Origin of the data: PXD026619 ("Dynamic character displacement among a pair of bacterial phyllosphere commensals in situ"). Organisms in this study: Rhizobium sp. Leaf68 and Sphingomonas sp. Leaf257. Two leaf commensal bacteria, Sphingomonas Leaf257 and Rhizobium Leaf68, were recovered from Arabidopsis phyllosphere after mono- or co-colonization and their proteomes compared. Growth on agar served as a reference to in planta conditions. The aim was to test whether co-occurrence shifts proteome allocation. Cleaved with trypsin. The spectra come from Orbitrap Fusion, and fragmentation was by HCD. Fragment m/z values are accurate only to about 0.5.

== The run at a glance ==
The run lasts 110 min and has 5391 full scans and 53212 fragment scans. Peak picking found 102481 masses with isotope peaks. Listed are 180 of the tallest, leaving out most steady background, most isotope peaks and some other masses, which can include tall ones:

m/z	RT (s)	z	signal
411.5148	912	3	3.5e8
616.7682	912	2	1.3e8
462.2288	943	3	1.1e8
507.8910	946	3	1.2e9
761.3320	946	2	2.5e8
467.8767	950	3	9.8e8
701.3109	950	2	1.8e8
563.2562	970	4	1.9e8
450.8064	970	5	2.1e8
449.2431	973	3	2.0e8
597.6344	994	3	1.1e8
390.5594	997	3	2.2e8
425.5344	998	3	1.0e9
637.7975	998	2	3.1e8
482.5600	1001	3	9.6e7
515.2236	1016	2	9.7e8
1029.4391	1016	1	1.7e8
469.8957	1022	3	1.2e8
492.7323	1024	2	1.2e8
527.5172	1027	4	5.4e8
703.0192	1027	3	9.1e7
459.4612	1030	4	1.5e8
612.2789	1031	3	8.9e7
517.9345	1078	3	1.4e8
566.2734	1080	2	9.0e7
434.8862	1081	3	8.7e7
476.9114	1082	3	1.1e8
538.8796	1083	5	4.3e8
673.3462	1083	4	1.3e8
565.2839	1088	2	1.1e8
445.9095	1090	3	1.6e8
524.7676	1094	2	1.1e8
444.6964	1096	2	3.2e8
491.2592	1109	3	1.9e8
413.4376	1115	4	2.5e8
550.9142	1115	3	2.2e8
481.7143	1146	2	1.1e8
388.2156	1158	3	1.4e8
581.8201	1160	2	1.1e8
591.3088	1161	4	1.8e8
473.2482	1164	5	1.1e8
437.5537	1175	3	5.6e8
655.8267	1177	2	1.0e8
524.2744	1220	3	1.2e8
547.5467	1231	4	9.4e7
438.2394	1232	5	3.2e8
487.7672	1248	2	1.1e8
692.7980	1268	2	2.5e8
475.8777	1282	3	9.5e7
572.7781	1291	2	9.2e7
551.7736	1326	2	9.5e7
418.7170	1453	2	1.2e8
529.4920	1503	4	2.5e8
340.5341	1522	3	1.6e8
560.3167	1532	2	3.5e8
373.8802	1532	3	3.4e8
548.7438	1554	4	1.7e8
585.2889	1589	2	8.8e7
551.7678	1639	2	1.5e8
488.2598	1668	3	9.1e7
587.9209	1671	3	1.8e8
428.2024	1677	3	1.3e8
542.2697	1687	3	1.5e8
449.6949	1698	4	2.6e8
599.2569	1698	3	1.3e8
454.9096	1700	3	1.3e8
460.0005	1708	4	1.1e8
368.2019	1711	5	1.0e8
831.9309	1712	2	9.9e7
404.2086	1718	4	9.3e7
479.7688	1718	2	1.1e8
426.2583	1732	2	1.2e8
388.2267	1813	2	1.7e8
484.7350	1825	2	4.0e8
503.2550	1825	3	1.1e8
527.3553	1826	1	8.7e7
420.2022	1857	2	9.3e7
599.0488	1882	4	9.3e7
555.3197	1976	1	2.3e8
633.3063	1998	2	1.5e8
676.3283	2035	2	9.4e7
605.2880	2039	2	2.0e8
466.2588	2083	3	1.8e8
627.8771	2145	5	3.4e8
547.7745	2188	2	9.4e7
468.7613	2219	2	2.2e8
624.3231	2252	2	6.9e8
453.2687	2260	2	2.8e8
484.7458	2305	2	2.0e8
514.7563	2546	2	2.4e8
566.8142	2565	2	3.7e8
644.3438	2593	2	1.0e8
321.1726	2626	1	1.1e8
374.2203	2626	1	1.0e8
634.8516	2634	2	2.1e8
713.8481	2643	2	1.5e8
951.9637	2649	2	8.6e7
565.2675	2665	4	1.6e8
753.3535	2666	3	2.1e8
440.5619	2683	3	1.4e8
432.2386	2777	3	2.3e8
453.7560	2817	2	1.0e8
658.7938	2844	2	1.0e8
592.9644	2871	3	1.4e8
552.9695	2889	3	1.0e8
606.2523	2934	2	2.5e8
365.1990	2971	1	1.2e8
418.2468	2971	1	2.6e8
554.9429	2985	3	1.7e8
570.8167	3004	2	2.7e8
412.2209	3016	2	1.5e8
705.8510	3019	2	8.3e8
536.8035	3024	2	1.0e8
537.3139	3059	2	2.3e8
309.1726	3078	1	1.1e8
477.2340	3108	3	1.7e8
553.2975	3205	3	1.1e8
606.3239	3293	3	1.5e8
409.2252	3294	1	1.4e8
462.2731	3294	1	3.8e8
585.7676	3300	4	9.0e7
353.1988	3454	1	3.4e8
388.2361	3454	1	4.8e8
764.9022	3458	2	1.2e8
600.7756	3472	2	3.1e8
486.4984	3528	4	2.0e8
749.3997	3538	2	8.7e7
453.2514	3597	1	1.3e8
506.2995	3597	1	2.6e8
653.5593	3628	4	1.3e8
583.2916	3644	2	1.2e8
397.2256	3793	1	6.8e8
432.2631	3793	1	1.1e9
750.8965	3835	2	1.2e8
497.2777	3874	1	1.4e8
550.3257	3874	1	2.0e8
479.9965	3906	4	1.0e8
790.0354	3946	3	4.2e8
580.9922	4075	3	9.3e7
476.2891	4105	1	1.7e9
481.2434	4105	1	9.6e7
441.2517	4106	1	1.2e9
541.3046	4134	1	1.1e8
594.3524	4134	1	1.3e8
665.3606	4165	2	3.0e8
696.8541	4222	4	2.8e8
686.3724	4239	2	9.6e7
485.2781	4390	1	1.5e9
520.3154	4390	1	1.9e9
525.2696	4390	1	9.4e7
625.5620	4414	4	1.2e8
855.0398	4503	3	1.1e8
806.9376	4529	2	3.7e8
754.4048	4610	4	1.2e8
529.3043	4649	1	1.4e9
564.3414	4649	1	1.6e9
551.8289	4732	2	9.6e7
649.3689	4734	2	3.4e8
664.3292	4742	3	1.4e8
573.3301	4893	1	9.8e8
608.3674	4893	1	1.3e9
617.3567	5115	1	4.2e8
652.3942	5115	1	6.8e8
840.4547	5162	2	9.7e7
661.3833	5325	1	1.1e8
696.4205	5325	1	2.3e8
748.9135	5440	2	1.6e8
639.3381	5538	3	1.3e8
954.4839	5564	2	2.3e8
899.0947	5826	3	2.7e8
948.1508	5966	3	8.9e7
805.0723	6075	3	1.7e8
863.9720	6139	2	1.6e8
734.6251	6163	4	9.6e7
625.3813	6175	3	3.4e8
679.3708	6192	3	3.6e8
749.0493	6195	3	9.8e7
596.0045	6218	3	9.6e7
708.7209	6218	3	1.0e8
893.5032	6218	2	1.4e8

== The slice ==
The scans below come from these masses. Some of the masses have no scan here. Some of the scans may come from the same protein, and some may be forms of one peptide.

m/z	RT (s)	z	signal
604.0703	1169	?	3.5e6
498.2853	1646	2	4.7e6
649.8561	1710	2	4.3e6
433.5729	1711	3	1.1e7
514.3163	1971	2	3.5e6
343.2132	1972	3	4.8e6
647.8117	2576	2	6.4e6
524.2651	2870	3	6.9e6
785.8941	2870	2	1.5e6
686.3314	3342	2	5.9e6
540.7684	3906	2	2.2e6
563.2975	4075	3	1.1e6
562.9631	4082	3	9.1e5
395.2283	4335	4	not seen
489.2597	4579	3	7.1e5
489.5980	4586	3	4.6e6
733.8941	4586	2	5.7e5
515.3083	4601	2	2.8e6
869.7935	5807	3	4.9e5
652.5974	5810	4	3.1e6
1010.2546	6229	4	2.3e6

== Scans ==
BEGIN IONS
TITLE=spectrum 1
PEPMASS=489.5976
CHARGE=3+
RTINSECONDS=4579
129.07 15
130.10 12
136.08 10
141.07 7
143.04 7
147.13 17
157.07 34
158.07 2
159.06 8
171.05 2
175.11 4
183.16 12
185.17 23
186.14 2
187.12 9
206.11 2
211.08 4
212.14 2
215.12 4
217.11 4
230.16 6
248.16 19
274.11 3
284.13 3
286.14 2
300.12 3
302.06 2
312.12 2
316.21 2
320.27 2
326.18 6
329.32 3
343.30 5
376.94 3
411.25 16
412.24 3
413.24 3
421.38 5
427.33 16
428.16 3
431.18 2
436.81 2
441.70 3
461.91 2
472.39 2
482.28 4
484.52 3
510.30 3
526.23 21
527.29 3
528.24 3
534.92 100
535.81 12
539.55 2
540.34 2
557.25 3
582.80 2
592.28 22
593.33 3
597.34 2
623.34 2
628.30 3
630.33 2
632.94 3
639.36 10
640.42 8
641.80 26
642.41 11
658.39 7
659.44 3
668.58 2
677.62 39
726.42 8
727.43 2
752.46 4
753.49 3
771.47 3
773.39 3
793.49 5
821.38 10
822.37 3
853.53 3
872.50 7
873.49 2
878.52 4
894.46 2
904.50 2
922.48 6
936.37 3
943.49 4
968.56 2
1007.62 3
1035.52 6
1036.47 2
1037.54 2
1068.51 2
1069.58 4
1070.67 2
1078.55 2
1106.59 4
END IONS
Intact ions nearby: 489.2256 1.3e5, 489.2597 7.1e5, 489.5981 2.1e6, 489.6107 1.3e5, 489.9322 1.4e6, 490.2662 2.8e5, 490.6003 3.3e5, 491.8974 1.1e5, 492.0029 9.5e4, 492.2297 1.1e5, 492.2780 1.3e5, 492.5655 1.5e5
Annotated peaks:
| m/z | ion |
|---|---|
| 175.11 | y1 +R |
| 274.11 | y2 +V |
| 411.25 | y3 +H |
| 526.23 | y4 +D |
| 639.36 | y5 +L |
| 752.46 | y6 +L |
| 853.53 | y7 +T |
| 968.56 | y8 +D |
| 1069.58 | y9 +T |
| 534.92 | y9++ |
| 592.28 | y10++ +L |
| 187.12 | b2 +AD |
| 284.13 | b3 +P |
| 157.07 | y1-H2O |
| 159.06 | a2 |
| 427.33 | y7++ or y11+++ |
| 412.24 | y3 isotope |
| 527.29 | y4 isotope |
| 1070.67 | y9 isotope |
Top hit: ADPLTDTLLDHVR via the M+1 peak, probability 90%
Protein: Hemerythrin-like domain-containing protein (HKX05_14700, A0A7Y7QX69, Sphingomonas sanguinis)

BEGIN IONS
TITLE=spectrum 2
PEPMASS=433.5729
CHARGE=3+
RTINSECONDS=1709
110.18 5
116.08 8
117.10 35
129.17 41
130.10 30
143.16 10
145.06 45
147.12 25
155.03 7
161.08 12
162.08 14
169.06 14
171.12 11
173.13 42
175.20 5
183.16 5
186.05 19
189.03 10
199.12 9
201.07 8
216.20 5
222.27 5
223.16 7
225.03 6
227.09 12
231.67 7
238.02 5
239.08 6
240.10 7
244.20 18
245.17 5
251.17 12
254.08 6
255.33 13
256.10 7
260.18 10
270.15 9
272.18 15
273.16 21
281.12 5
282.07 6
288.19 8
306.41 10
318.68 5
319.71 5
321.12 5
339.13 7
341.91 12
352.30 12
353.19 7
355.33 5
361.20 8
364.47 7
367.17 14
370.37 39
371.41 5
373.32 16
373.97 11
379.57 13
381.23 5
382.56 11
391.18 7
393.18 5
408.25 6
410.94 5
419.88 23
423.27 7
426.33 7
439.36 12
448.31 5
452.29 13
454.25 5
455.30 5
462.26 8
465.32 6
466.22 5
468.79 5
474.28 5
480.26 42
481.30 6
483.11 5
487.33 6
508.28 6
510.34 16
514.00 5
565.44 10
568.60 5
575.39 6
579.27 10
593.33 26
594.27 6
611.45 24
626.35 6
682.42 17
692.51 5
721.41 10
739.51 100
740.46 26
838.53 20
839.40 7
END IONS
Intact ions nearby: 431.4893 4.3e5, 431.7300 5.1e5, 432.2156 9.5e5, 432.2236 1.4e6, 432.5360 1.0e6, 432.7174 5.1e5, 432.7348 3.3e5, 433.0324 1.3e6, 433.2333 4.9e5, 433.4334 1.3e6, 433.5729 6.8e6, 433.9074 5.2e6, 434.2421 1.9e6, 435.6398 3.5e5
Annotated peaks:
| m/z | ion |
|---|---|
| 147.12 | y1 +K |
| 260.18 | y2 +I |
| 373.32 | y3 +L |
| 510.34 | y4 +H |
| 611.45 | y5 +T |
| 306.41 | y5++ |
| 682.42 | y6 +A |
| 341.91 | y6++ |
| 739.51 | y7 +G |
| 370.37 | y7++ |
| 838.53 | y8 +V |
| 419.88 | y8++ |
| 514.00 | y10++ +ST |
| 145.06 | b2 +SG |
| 273.16 | b3 +Q |
| 129.17 | y1-H2O |
| 355.33 | y3-H2O |
| 117.10 | a2 |
| 110.18 | imm. H |
| 740.46 | y7 isotope |
| 839.40 | y8 isotope |
Top hit: SGQSTVGATHLIK, probability 99%
Protein: UDP-glucose 4-epimerase (galE, A0ABU5LT05, Sphingomonas sanguinis)

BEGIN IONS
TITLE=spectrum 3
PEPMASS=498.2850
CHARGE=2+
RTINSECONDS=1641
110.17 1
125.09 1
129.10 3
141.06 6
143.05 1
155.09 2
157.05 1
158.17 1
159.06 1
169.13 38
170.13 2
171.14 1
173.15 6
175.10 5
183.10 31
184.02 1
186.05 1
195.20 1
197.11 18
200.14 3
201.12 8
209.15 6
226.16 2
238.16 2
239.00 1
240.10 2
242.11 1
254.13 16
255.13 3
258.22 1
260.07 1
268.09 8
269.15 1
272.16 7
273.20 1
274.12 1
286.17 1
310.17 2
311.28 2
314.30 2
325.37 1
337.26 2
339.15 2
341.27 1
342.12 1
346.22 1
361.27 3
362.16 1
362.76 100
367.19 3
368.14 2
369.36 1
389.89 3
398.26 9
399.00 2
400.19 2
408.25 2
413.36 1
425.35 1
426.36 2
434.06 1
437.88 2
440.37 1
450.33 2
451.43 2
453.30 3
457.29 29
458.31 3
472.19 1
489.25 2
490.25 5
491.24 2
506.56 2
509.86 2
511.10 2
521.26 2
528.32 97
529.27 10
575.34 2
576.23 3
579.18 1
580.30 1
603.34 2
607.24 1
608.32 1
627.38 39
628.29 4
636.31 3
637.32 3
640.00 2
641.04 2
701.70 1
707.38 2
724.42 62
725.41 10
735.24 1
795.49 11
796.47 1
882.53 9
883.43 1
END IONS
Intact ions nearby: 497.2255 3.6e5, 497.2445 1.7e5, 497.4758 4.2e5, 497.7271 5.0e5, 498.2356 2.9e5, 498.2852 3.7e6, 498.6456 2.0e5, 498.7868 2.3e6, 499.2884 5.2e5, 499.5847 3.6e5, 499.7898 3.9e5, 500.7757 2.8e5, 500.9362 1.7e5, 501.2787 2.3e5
Annotated peaks:
| m/z | ion |
|---|---|
| 175.10 | y1 +R |
| 400.19 | y3 +QP |
| 457.29 | y4 +G |
| 528.32 | y5 +A |
| 627.38 | y6 +V |
| 724.42 | y7 +P |
| 362.76 | y7++ |
| 795.49 | y8 +A |
| 398.26 | y8++ |
| 882.53 | y9 +S |
| 201.12 | b2 +LS |
| 183.10 | b2-H2O |
| 521.26 | b6-H2O |
| 173.15 | a2 |
| 254.13 | b3-H2O or y2-H2O |
| 458.31 | y4 isotope |
| 529.27 | y5 isotope |
| 628.29 | y6 isotope |
| 725.41 | y7 isotope |
| 796.47 | y8 isotope |
| 883.43 | y9 isotope |
Top hit: LSAPVAGQPR, probability 99%
Protein: SGNH/GDSL hydrolase family protein (N4G62_10370, A0ABU5LRV0, Sphingomonas sanguinis)

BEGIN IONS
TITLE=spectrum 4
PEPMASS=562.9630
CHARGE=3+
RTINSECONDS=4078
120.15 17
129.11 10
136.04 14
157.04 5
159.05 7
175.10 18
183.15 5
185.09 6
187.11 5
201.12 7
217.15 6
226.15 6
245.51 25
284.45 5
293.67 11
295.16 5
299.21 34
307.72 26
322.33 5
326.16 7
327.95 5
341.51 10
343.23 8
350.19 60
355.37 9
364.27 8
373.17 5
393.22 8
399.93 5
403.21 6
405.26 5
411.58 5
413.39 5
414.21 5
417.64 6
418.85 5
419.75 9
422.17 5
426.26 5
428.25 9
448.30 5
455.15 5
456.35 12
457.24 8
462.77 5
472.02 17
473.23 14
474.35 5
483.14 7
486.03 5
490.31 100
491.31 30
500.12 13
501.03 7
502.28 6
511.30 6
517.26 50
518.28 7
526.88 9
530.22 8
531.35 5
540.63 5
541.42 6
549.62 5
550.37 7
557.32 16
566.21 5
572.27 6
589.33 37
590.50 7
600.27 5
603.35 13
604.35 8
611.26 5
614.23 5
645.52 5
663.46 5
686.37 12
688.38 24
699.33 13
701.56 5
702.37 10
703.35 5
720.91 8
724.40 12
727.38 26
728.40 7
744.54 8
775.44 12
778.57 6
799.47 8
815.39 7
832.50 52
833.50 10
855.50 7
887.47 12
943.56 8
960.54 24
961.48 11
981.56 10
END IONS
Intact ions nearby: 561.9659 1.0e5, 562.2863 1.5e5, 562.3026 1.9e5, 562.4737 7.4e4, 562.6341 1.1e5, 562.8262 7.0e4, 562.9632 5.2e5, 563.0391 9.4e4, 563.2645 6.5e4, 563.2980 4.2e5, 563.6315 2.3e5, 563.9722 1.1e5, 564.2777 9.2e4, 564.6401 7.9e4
Annotated peaks:
| m/z | ion |
|---|---|
| 175.10 | y1 +R |
| 393.22 | y3 +FA |
| 490.31 | y4 +P |
| 589.33 | y5 +V |
| 688.38 | y6 +V |
| 775.44 | y7 +S |
| 832.50 | y8 +G |
| 960.54 | y9 +Q |
| 720.91 | y13++ |
| 778.57 | y14++ +D |
| 403.21 | b3 +MDR |
| 517.26 | b4 +N |
| 614.23 | b5 +P |
| 307.72 | b5++ |
| 727.38 | b6 +L |
| 855.50 | b7 +Q |
| 428.25 | b7++ |
| 943.56 | y9-NH3 |
| 699.33 | a6 |
| 500.12 | b9++ or b4-NH3 |
| 557.32 | precursor-H2O+++ |
| 120.15 | imm. F |
| 491.31 | y4 isotope |
| 518.28 | b4 isotope |
| 590.50 | y5 isotope |
| 728.40 | b6 isotope |
| 833.50 | y8 isotope |
| 961.48 | y9 isotope |
Top hit: MDRNPLQGSVVPFAR, probability 99%
Protein: Hemerythrin-like domain-containing protein (HKX05_14700, A0A7Y7QX69, Sphingomonas sanguinis)

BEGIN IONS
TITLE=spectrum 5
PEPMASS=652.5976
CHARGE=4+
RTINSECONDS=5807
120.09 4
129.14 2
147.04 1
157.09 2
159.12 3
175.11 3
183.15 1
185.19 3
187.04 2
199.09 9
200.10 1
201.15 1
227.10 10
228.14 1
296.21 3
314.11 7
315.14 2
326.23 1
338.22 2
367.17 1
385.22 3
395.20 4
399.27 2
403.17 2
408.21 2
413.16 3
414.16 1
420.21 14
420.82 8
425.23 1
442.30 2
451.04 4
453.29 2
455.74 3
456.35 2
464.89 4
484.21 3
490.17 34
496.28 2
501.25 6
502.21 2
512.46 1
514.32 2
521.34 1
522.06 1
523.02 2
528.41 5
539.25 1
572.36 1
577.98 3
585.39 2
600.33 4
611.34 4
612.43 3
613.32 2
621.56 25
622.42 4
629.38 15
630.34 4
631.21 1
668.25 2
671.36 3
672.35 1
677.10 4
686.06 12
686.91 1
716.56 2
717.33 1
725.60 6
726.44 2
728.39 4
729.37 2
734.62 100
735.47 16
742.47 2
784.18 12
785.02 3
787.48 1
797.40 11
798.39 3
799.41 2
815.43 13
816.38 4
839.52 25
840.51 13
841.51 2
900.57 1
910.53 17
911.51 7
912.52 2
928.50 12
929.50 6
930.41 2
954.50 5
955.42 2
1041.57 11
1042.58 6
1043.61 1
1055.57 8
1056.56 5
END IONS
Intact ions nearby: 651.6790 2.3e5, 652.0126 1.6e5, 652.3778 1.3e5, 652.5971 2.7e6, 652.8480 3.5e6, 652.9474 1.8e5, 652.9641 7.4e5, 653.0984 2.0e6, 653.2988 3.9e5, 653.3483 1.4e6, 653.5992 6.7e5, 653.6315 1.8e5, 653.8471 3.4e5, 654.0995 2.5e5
Annotated peaks:
| m/z | ion |
|---|---|
| 175.11 | y1 +R |
| 338.22 | y2 +Y |
| 501.25 | y3 +Y |
| 629.38 | y4 +K |
| 839.52 | y6 +PL |
| 420.21 | y6++ |
| 954.50 | y7 +D |
| 1055.57 | y8 +T |
| 686.06 | y11++ +ESV |
| 734.62 | y12++ +P |
| 490.17 | y12+++ |
| 784.18 | y13++ +V |
| 185.19 | b2 +AI |
| 227.10 | b4++ +MH |
| 600.33 | b5 +F |
| 671.36 | b6 +A |
| 728.39 | b7 +G |
| 815.43 | b8 +S |
| 928.50 | b9 +I |
| 464.89 | b9++ |
| 1041.57 | b10 +I |
| 611.34 | y4-H2O |
| 797.40 | b8-H2O |
| 910.53 | b9-H2O |
| 621.56 | y10++ or y16-H2O+++ |
| 120.09 | imm. F |
| 502.21 | y3 isotope |
| 630.34 | y4 isotope |
| 672.35 | b6 isotope |
| 729.37 | b7 isotope |
| 798.39 | b8-H2O isotope |
| 816.38 | b8 isotope |
| 911.51 | b9-H2O isotope |
| 929.50 | b9 isotope |
| 955.42 | y7 isotope |
| 1042.58 | b10 isotope |
| 1056.56 | y8 isotope |
Top hit: AIMHFAGSIIVPESVTDPLKYYR, probability 99%
Protein: UDP-glucose 4-epimerase (galE, A0ABU5LT05, Sphingomonas sanguinis)

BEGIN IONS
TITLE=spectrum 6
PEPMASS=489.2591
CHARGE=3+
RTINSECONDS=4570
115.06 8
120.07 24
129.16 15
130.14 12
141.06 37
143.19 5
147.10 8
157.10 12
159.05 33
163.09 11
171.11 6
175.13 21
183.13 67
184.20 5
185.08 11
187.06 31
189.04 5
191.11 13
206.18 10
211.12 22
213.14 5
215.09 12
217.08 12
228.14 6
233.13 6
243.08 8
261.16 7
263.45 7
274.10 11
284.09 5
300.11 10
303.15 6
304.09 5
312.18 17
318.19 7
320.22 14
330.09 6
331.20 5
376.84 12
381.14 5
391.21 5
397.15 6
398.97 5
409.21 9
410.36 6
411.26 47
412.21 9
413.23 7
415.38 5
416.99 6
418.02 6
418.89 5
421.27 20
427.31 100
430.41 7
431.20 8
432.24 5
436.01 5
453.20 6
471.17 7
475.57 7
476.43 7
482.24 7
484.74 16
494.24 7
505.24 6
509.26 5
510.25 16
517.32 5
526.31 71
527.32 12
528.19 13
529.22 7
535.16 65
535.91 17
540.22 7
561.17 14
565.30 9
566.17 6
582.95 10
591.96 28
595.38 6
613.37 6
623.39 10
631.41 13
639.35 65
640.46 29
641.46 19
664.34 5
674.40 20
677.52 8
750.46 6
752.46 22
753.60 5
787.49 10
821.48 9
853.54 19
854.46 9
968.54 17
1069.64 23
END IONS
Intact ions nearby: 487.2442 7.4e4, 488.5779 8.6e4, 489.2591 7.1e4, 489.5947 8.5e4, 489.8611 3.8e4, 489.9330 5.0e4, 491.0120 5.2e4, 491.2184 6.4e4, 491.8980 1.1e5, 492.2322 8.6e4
Annotated peaks:
| m/z | ion |
|---|---|
| 175.13 | y1 +R |
| 274.10 | y2 +V |
| 411.26 | y3 +H |
| 206.18 | y3++ |
| 526.31 | y4 +D |
| 639.35 | y5 +L |
| 320.22 | y5++ |
| 752.46 | y6 +L |
| 376.84 | y6++ |
| 853.54 | y7 +T |
| 427.31 | y7++ |
| 968.54 | y8 +D |
| 484.74 | y8++ |
| 1069.64 | y9 +T |
| 535.16 | y9++ |
| 591.96 | y10++ +L |
| 187.06 | b2 +AD |
| 284.09 | b3 +P |
| 397.15 | b4 +L |
| 613.37 | b6 +TD |
| 528.19 | b10++ |
| 157.10 | y1-H2O |
| 509.26 | y4-NH3 |
| 582.95 | y10-H2O++ |
| 631.41 | y11-H2O++ |
| 159.05 | a2 |
| 412.21 | y3 isotope |
| 527.32 | y4 isotope |
| 753.60 | y6 isotope |
| 854.46 | y7 isotope |
Top hit: ADPLTDTLLDHVR, probability 99%
Protein: Hemerythrin-like domain-containing protein (HKX05_14700, A0A7Y7QX69, Sphingomonas sanguinis)

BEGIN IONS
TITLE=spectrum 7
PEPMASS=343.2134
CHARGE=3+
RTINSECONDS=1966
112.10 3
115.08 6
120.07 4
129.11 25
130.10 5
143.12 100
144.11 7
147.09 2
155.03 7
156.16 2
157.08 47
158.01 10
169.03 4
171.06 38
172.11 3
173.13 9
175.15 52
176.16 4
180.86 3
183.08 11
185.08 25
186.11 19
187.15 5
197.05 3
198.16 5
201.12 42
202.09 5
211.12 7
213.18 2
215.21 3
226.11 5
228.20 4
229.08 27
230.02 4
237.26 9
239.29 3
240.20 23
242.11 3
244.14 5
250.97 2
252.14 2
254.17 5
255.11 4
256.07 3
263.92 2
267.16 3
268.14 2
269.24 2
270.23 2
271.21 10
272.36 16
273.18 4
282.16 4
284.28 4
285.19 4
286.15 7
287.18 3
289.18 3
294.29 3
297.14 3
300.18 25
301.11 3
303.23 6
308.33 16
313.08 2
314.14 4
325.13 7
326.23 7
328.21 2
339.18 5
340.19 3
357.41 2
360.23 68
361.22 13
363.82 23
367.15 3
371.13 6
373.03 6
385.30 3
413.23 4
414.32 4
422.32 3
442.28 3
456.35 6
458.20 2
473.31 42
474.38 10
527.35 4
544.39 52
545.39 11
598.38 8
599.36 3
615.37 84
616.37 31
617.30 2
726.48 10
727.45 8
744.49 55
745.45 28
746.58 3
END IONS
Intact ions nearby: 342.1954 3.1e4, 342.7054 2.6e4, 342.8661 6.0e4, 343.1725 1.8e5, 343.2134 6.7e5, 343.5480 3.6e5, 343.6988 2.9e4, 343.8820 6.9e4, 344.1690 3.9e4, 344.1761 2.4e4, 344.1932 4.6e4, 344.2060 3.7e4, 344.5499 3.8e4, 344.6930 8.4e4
Annotated peaks:
| m/z | ion |
|---|---|
| 175.15 | y1 +R |
| 303.23 | y2 +K |
| 360.23 | y3 +G |
| 473.31 | y4 +I |
| 237.26 | y4++ |
| 544.39 | y5 +A |
| 615.37 | y6 +A |
| 308.33 | y6++ |
| 744.49 | y7 +E |
| 185.08 | b2 +IA |
| 284.28 | b3 +V |
| 413.23 | b4 +E |
| 157.08 | y1-H2O or a2 |
| 361.22 | y3 isotope |
| 474.38 | y4 isotope |
| 545.39 | y5 isotope |
| 616.37 | y6 isotope |
| 745.45 | y7 isotope |
Top hit: IAVEAAIGKR, probability 99%
Protein: UDP-glucose 4-epimerase (galE, A0ABU5LT05, Sphingomonas sanguinis)

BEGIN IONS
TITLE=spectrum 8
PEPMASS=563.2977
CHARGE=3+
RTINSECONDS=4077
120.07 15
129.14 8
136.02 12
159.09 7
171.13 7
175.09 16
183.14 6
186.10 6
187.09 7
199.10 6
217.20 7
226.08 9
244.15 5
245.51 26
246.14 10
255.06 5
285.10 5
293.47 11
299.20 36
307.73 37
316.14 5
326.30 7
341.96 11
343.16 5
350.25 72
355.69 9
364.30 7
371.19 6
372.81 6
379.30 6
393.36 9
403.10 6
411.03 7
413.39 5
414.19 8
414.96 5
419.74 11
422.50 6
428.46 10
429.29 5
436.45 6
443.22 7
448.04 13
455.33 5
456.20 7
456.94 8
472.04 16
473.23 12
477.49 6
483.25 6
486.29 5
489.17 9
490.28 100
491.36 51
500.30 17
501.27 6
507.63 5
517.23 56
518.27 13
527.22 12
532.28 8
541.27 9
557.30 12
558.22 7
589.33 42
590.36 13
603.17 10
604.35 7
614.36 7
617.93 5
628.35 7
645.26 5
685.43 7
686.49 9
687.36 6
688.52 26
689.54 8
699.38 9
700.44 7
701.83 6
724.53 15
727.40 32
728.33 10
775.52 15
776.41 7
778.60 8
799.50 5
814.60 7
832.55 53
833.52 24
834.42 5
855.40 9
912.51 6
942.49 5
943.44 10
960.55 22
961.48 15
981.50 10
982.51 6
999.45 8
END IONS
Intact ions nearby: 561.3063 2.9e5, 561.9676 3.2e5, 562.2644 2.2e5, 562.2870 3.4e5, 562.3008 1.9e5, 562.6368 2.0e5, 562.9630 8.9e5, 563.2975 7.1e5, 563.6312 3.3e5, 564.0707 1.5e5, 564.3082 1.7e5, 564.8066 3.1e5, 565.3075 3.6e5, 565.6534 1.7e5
Annotated peaks:
| m/z | ion |
|---|---|
| 175.09 | y1 +R |
| 246.14 | y2 +A |
| 393.36 | y3 +F |
| 490.28 | y4 +P |
| 589.33 | y5 +V |
| 688.52 | y6 +V |
| 775.52 | y7 +S |
| 832.55 | y8 +G |
| 960.55 | y9 +Q |
| 778.60 | y14++ |
| 403.10 | b3 +MDR |
| 517.23 | b4 +N |
| 614.36 | b5 +P |
| 307.73 | b5++ |
| 727.40 | b6 +L |
| 855.40 | b7 +Q |
| 428.46 | b7++ |
| 912.51 | b8 +G |
| 456.94 | b8++ |
| 999.45 | b9 +S |
| 981.50 | b9-H2O |
| 699.38 | a6 |
| 500.30 | b9++ or b4-NH3 |
| 557.30 | precursor-H2O+++ |
| 120.07 | imm. F |
| 518.27 | b4 isotope |
| 590.36 | y5 isotope |
| 689.54 | y6 isotope |
| 728.33 | b6 isotope |
| 776.41 | y7 isotope |
| 833.52 | y8 isotope |
| 961.48 | y9 isotope |
Top hit: MDRNPLQGSVVPFAR via the M+1 peak, probability 99%
Protein: Hemerythrin-like domain-containing protein (HKX05_14700, A0A7Y7QX69, Sphingomonas sanguinis)

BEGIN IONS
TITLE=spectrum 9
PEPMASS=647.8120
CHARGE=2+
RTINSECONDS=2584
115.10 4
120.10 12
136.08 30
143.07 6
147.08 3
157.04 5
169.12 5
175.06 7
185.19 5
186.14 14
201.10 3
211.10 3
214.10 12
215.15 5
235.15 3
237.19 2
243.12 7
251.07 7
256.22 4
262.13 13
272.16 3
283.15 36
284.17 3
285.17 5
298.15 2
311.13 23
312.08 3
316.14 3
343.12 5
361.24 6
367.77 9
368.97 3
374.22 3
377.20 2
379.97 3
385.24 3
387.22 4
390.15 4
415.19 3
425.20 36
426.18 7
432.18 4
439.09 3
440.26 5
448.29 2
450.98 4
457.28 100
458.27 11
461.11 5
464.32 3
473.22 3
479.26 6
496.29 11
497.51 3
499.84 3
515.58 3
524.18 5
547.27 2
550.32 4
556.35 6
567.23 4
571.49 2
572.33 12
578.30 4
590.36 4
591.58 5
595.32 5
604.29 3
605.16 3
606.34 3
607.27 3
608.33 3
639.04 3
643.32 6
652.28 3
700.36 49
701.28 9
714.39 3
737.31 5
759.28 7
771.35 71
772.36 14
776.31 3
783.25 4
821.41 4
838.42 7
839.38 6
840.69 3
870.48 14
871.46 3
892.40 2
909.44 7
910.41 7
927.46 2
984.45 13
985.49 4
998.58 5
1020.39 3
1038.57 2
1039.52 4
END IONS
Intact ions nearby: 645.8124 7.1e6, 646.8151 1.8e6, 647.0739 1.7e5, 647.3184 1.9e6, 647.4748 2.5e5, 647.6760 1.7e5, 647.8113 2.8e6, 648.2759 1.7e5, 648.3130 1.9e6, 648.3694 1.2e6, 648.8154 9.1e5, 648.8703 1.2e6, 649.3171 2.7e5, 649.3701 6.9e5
Annotated peaks:
| m/z | ion |
|---|---|
| 175.06 | y1 +R |
| 457.28 | y4 +PQG |
| 572.33 | y5 +D |
| 643.32 | y6 +A |
| 700.36 | y7 +G |
| 771.35 | y8 +A |
| 870.48 | y9 +V |
| 984.45 | y10 +N |
| 311.13 | b2 +YF |
| 425.20 | b3 +N |
| 524.18 | b4 +V |
| 595.32 | b5 +A |
| 652.28 | b6 +G |
| 838.42 | b8 +AD |
| 214.10 | y2-H2O |
| 440.26 | y4-NH3 |
| 578.30 | b5-NH3 |
| 821.41 | b8-NH3 |
| 283.15 | a2 |
| 496.29 | a4 |
| 120.10 | imm. F |
| 426.18 | b3 isotope |
| 458.27 | y4 isotope |
| 701.28 | y7 isotope |
| 772.36 | y8 isotope |
| 871.46 | y9 isotope |
| 985.49 | y10 isotope |
Top hit: YFNVAGADPQGR, probability 99%
Protein: UDP-glucose 4-epimerase (galE, A0ABU5LT05, Sphingomonas sanguinis)

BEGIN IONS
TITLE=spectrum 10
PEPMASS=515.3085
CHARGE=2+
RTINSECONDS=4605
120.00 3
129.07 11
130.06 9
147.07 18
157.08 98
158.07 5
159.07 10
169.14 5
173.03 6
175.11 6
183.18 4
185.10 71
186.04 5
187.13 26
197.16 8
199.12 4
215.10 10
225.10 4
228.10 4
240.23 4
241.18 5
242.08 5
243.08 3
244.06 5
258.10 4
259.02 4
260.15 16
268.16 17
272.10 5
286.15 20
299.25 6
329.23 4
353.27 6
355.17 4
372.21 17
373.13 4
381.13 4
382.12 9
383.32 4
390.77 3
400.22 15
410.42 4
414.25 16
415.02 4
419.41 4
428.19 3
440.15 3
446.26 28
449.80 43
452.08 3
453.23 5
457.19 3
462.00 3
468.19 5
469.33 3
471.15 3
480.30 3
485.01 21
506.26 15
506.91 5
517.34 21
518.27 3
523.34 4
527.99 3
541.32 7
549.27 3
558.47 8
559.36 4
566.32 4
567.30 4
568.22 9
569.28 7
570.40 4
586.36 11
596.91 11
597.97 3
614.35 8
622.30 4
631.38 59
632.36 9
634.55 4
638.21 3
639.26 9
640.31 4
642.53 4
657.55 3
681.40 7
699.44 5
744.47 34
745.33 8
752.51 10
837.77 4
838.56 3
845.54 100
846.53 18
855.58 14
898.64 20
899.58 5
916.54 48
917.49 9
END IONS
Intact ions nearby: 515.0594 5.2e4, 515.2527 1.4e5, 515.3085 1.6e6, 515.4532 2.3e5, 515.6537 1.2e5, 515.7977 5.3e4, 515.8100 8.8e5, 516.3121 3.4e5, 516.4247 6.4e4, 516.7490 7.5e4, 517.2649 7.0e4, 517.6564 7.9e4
Annotated peaks:
| m/z | ion |
|---|---|
| 147.07 | y1 +K |
| 260.15 | y2 +L |
| 446.26 | y3 +W |
| 517.34 | y4 +A |
| 631.38 | y5 +N |
| 744.47 | y6 +L |
| 845.54 | y7 +T |
| 916.54 | y8 +A |
| 185.10 | b2 +IA |
| 286.15 | b3 +T |
| 129.07 | y1-H2O |
| 614.35 | y5-NH3 |
| 414.25 | y7-H2O++ |
| 449.80 | y8-H2O++ |
| 268.16 | b3-H2O |
| 566.32 | b6-H2O |
| 567.30 | b6-NH3 |
| 752.51 | b7-H2O |
| 157.08 | a2 |
| 258.10 | a3 |
| 506.26 | precursor-H2O++ |
| 159.07 | imm. W |
| 518.27 | y4 isotope |
| 632.36 | y5 isotope |
| 745.33 | y6 isotope |
| 846.53 | y7 isotope |
| 917.49 | y8 isotope |
Top hit: IATLNAWLK, probability 99%
Protein: SGNH/GDSL hydrolase family protein (N4G62_10370, A0ABU5LRV0, Sphingomonas sanguinis)

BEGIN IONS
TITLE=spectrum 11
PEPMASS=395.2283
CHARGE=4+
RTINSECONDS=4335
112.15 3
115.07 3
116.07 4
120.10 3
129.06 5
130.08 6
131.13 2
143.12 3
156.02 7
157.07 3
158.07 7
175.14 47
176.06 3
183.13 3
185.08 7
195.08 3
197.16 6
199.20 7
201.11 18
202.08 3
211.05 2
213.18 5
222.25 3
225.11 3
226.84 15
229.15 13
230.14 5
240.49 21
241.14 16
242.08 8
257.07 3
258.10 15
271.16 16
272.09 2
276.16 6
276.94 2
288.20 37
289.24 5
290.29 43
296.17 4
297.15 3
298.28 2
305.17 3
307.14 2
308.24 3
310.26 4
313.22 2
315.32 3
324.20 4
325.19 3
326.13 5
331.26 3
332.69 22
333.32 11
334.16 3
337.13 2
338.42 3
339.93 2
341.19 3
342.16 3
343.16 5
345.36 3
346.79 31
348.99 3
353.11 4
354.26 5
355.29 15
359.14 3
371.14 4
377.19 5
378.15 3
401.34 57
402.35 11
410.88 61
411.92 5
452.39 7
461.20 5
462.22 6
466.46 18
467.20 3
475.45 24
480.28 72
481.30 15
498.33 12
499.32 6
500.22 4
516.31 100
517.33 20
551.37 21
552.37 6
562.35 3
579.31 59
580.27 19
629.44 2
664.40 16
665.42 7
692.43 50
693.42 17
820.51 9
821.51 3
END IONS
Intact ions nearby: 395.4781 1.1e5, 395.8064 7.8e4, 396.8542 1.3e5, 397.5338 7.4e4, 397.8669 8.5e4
Annotated peaks:
| m/z | ion |
|---|---|
| 175.14 | y1 +R |
| 288.20 | y2 +I |
| 401.34 | y3 +L |
| 201.11 | y3++ |
| 516.31 | y4 +D |
| 629.44 | y5 +I |
| 343.16 | b2 +RW |
| 480.28 | b3 +H |
| 579.31 | b4 +V |
| 290.29 | b4++ |
| 692.43 | b5 +I |
| 346.79 | b5++ |
| 820.51 | b6 +Q |
| 410.88 | b6++ |
| 475.45 | b7++ +E |
| 271.16 | y2-NH3 |
| 498.33 | y4-H2O |
| 462.22 | b3-H2O |
| 562.35 | b4-NH3 |
| 466.46 | b7-H2O++ |
| 551.37 | a4 |
| 664.40 | a5 |
| 402.35 | y3 isotope |
| 481.30 | b3 isotope |
| 517.33 | y4 isotope |
| 580.27 | b4 isotope |
| 693.42 | b5 isotope |
| 821.51 | b6 isotope |
Top hit: RWHVIQEIDLIR, probability 99%
Protein: Hemerythrin-like domain-containing protein (HKX05_14700, A0A7Y7QX69, Sphingomonas sanguinis)

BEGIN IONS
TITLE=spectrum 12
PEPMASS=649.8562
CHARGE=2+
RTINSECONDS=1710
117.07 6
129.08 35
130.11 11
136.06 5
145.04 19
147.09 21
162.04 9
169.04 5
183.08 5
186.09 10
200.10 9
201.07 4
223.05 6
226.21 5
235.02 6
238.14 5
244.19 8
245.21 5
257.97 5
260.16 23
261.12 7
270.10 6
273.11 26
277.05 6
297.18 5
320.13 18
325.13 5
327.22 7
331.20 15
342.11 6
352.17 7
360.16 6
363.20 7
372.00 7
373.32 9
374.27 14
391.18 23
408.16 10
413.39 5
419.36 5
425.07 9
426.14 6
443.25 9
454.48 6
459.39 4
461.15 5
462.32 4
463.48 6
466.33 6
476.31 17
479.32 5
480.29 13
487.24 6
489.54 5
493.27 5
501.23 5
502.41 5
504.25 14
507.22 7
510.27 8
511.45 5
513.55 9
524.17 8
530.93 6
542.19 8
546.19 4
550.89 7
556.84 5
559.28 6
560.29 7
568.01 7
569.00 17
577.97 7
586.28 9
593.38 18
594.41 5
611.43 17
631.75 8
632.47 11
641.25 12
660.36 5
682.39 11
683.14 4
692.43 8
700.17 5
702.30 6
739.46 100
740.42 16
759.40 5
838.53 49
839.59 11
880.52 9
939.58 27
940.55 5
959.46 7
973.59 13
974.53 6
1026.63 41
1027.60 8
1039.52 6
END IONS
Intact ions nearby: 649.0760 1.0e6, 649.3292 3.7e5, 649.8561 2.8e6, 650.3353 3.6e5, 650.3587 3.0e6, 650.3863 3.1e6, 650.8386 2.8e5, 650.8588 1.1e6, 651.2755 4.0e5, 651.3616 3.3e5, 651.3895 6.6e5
The same neutral mass as scan 2, in a different charge state and at about the same time. Shared peaks include that scan's y1, y2, y3, y4, y5, y6, y7 and y8.
Annotated peaks:
| m/z | ion |
|---|---|
| 147.09 | y1 +K |
| 260.16 | y2 +I |
| 373.32 | y3 +L |
| 510.27 | y4 +H |
| 611.43 | y5 +T |
| 682.39 | y6 +A |
| 739.46 | y7 +G |
| 838.53 | y8 +V |
| 939.58 | y9 +T |
| 1026.63 | y10 +S |
| 145.04 | b2 +SG |
| 273.11 | b3 +Q |
| 360.16 | b4 +S |
| 461.15 | b5 +T |
| 560.29 | b6 +V |
| 1039.52 | b11 |
| 129.08 | y1-H2O |
| 493.27 | y4-NH3 |
| 593.38 | y5-H2O |
| 342.11 | b4-H2O |
| 443.25 | b5-H2O |
| 542.19 | b6-H2O |
| 117.07 | a2 |
| 660.36 | a8 |
| 740.42 | y7 isotope |
| 839.59 | y8 isotope |
| 940.55 | y9 isotope |
| 1027.60 | y10 isotope |
Top hit: SGQSTVGATHLIK, probability 99%
Protein: UDP-glucose 4-epimerase (galE, A0ABU5LT05, Sphingomonas sanguinis)

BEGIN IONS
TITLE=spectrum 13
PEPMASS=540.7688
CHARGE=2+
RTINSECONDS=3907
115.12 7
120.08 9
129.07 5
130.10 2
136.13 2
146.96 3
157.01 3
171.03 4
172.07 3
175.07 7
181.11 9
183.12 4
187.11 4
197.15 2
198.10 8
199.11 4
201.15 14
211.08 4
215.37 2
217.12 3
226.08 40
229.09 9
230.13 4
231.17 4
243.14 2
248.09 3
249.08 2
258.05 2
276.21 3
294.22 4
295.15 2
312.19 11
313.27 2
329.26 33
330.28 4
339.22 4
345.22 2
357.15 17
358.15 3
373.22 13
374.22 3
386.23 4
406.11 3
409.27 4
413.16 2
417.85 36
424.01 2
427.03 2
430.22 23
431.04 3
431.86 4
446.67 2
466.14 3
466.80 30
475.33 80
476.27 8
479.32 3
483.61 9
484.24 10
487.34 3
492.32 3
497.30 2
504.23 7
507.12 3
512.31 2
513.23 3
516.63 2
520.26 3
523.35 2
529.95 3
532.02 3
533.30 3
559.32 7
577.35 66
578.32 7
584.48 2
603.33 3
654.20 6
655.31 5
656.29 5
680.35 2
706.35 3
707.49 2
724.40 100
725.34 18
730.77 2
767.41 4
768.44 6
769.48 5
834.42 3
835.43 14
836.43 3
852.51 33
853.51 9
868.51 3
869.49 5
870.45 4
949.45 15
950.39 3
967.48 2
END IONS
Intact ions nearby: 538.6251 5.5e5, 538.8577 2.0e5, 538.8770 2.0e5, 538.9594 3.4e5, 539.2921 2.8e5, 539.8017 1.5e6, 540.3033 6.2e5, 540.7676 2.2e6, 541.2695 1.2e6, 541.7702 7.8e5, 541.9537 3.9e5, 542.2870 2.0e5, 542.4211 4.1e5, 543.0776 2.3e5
Annotated peaks:
| m/z | ion |
|---|---|
| 175.07 | y1 +R |
| 430.22 | y4 +TPG |
| 577.35 | y5 +F |
| 724.40 | y6 +F |
| 852.51 | y7 +Q |
| 949.45 | y8 +P |
| 475.33 | y8++ |
| 229.09 | b2 +MP |
| 357.15 | b3 +Q |
| 504.23 | b4 +F |
| 312.19 | y3-NH3 |
| 559.32 | y5-H2O |
| 706.35 | y6-H2O |
| 834.42 | y7-H2O |
| 835.43 | y7-NH3 |
| 417.85 | y7-H2O++ |
| 211.08 | b2-H2O |
| 339.22 | b3-H2O |
| 201.15 | a2 |
| 329.26 | y3 or a3 |
| 120.08 | imm. F |
| 358.15 | b3 isotope |
| 431.04 | y4 isotope |
| 578.32 | y5 isotope |
| 725.34 | y6 isotope |
| 836.43 | y7-NH3 isotope |
| 853.51 | y7 isotope |
| 950.39 | y8 isotope |
Top hit: MPQFFTPGR, probability 98%
Protein: SGNH/GDSL hydrolase family protein (N4G62_10370, A0ABU5LRV0, Sphingomonas sanguinis)

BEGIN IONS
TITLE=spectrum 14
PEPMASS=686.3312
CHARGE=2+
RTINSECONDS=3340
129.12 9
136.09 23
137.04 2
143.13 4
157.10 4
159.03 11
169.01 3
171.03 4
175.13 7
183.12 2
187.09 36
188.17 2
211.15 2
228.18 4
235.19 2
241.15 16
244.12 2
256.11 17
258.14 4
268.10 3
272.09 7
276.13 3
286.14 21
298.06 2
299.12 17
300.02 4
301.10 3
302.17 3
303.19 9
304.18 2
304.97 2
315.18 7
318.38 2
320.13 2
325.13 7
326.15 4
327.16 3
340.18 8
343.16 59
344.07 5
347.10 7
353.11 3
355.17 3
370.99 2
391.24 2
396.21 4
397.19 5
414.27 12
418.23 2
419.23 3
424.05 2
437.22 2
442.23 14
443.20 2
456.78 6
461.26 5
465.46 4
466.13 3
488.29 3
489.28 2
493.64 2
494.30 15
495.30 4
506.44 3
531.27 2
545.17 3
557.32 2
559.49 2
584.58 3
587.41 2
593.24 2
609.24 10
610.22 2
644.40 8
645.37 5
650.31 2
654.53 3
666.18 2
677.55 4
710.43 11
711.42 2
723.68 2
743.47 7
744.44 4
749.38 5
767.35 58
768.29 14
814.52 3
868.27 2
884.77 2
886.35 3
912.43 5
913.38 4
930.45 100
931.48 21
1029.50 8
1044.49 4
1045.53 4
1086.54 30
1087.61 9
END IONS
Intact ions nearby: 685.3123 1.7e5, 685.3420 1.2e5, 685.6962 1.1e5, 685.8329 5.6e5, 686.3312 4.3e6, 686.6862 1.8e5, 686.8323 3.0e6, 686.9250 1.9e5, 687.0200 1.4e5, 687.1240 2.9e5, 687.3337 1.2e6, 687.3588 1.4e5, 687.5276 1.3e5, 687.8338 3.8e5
Annotated peaks:
| m/z | ion |
|---|---|
| 175.13 | y1 +R |
| 276.13 | y2 +T |
| 494.30 | y4 +FA |
| 609.24 | y5 +D |
| 710.43 | y6 +T |
| 767.35 | y7 +G |
| 930.45 | y8 +Y |
| 1029.50 | y9 +V |
| 1086.54 | y10 +G |
| 187.09 | b2 +EG |
| 286.14 | b3 +V |
| 343.16 | b4 +G |
| 442.23 | b5 +V |
| 157.10 | y1-H2O |
| 749.38 | y7-H2O |
| 912.43 | y8-H2O |
| 169.01 | b2-H2O |
| 268.10 | b3-H2O |
| 325.13 | b4-H2O |
| 644.40 | b7-H2O |
| 159.03 | a2 |
| 315.18 | a4 |
| 414.27 | a5 |
| 136.09 | imm. Y |
| 443.20 | b5 isotope |
| 495.30 | y4 isotope |
| 610.22 | y5 isotope |
| 711.42 | y6 isotope |
| 768.29 | y7 isotope |
| 931.48 | y8 isotope |
| 1087.61 | y10 isotope |
Top hit: EGVGVYGTDFATR, probability 99%
Protein: UDP-glucose 4-epimerase (galE, A0ABU5LT05, Sphingomonas sanguinis)

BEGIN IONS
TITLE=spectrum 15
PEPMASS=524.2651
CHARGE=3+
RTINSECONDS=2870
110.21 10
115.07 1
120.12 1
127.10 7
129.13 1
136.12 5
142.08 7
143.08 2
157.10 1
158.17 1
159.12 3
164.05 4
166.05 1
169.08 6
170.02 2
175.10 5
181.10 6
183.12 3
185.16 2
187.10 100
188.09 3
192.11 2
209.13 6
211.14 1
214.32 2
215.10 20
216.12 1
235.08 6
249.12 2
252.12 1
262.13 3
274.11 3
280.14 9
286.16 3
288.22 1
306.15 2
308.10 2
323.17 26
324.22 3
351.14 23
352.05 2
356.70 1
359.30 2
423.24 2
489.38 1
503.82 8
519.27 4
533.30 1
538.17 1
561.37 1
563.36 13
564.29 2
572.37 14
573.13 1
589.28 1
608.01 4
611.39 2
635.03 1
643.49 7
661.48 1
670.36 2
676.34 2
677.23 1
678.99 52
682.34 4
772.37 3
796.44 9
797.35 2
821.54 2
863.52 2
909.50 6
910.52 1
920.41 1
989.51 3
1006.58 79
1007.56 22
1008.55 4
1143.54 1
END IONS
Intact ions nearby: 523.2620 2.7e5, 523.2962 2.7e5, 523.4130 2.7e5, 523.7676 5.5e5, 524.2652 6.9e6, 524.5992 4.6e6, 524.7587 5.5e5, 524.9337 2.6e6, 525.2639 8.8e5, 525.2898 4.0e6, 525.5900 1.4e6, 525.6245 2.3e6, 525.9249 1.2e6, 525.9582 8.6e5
Annotated peaks:
| m/z | ion |
|---|---|
| 175.10 | y1 +R |
| 359.30 | y3 +AL |
| 519.27 | y4 +C[Carbamidomethyl] |
| 682.34 | y5 +Y |
| 796.44 | y6 +N |
| 909.50 | y7 +I |
| 1006.58 | y8 +P |
| 503.82 | y8++ |
| 1143.54 | y9 +H |
| 572.37 | y9++ |
| 608.01 | y10++ +A |
| 643.49 | y11++ +A |
| 678.99 | y12++ +A |
| 215.10 | b2 +DV |
| 286.16 | b3 +A |
| 989.51 | y8-NH3 |
| 563.36 | y9-H2O++ |
| 187.10 | a2 |
| 110.21 | imm. H |
| 136.12 | imm. Y |
| 797.35 | y6 isotope |
| 910.52 | y7 isotope |
| 1007.56 | y8 isotope |
Top hit: DVAAAHPINYC[Carbamidomethyl]ALR, probability 99%
Protein: UDP-glucose 4-epimerase (galE, A0ABU5LT05, Sphingomonas sanguinis)

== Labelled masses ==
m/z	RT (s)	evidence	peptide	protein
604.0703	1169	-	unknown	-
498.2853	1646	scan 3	LSAPVAGQPR	SGNH/GDSL hydrolase family protein (A0ABU5LRV0)
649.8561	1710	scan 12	SGQSTVGATHLIK	galE
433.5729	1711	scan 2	SGQSTVGATHLIK	galE
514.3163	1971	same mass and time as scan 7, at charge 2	IAVEAAIGKR	galE
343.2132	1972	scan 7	IAVEAAIGKR	galE
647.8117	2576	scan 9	YFNVAGADPQGR	galE
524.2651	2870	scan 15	DVAAAHPINYC[Carbamidomethyl]ALR	galE
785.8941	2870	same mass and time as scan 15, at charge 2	DVAAAHPINYC[Carbamidomethyl]ALR	galE
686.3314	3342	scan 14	EGVGVYGTDFATR	galE
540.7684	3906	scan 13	MPQFFTPGR	SGNH/GDSL hydrolase family protein (A0ABU5LRV0)
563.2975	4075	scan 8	MDRNPLQGSVVPFAR via the M+1 peak	Hemerythrin-like domain-containing protein (A0A7Y7QX69)
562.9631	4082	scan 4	MDRNPLQGSVVPFAR	Hemerythrin-like domain-containing protein (A0A7Y7QX69)
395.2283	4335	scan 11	RWHVIQEIDLIR	Hemerythrin-like domain-containing protein (A0A7Y7QX69)
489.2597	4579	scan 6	ADPLTDTLLDHVR	Hemerythrin-like domain-containing protein (A0A7Y7QX69)
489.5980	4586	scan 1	ADPLTDTLLDHVR via the M+1 peak	Hemerythrin-like domain-containing protein (A0A7Y7QX69)
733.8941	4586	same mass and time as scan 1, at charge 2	ADPLTDTLLDHVR via the M+1 peak	Hemerythrin-like domain-containing protein (A0A7Y7QX69)
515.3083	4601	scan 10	IATLNAWLK	SGNH/GDSL hydrolase family protein (A0ABU5LRV0)
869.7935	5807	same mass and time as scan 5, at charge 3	AIMHFAGSIIVPESVTDPLKYYR	galE
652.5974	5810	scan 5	AIMHFAGSIIVPESVTDPLKYYR	galE
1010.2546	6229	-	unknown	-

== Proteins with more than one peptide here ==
- Scans 1, 4, 6, 8 and 11: 3 peptides of Hemerythrin-like domain-containing protein (HKX05_14700, A0A7Y7QX69, Sphingomonas sanguinis). These scans cover residues 1-27 and 89-101 of its 178 residues.
- Scans 2, 5, 7, 9, 12, 14 and 15: 6 peptides of UDP-glucose 4-epimerase (galE, A0ABU5LT05, Sphingomonas sanguinis). These scans cover residues 74-96 and 159-220 of its 334 residues.
- Scans 3, 10 and 13: 3 peptides of SGNH/GDSL hydrolase family protein (N4G62_10370, A0ABU5LRV0, Sphingomonas sanguinis). These scans cover residues 57-66, 82-90 and 181-189 of its 252 residues.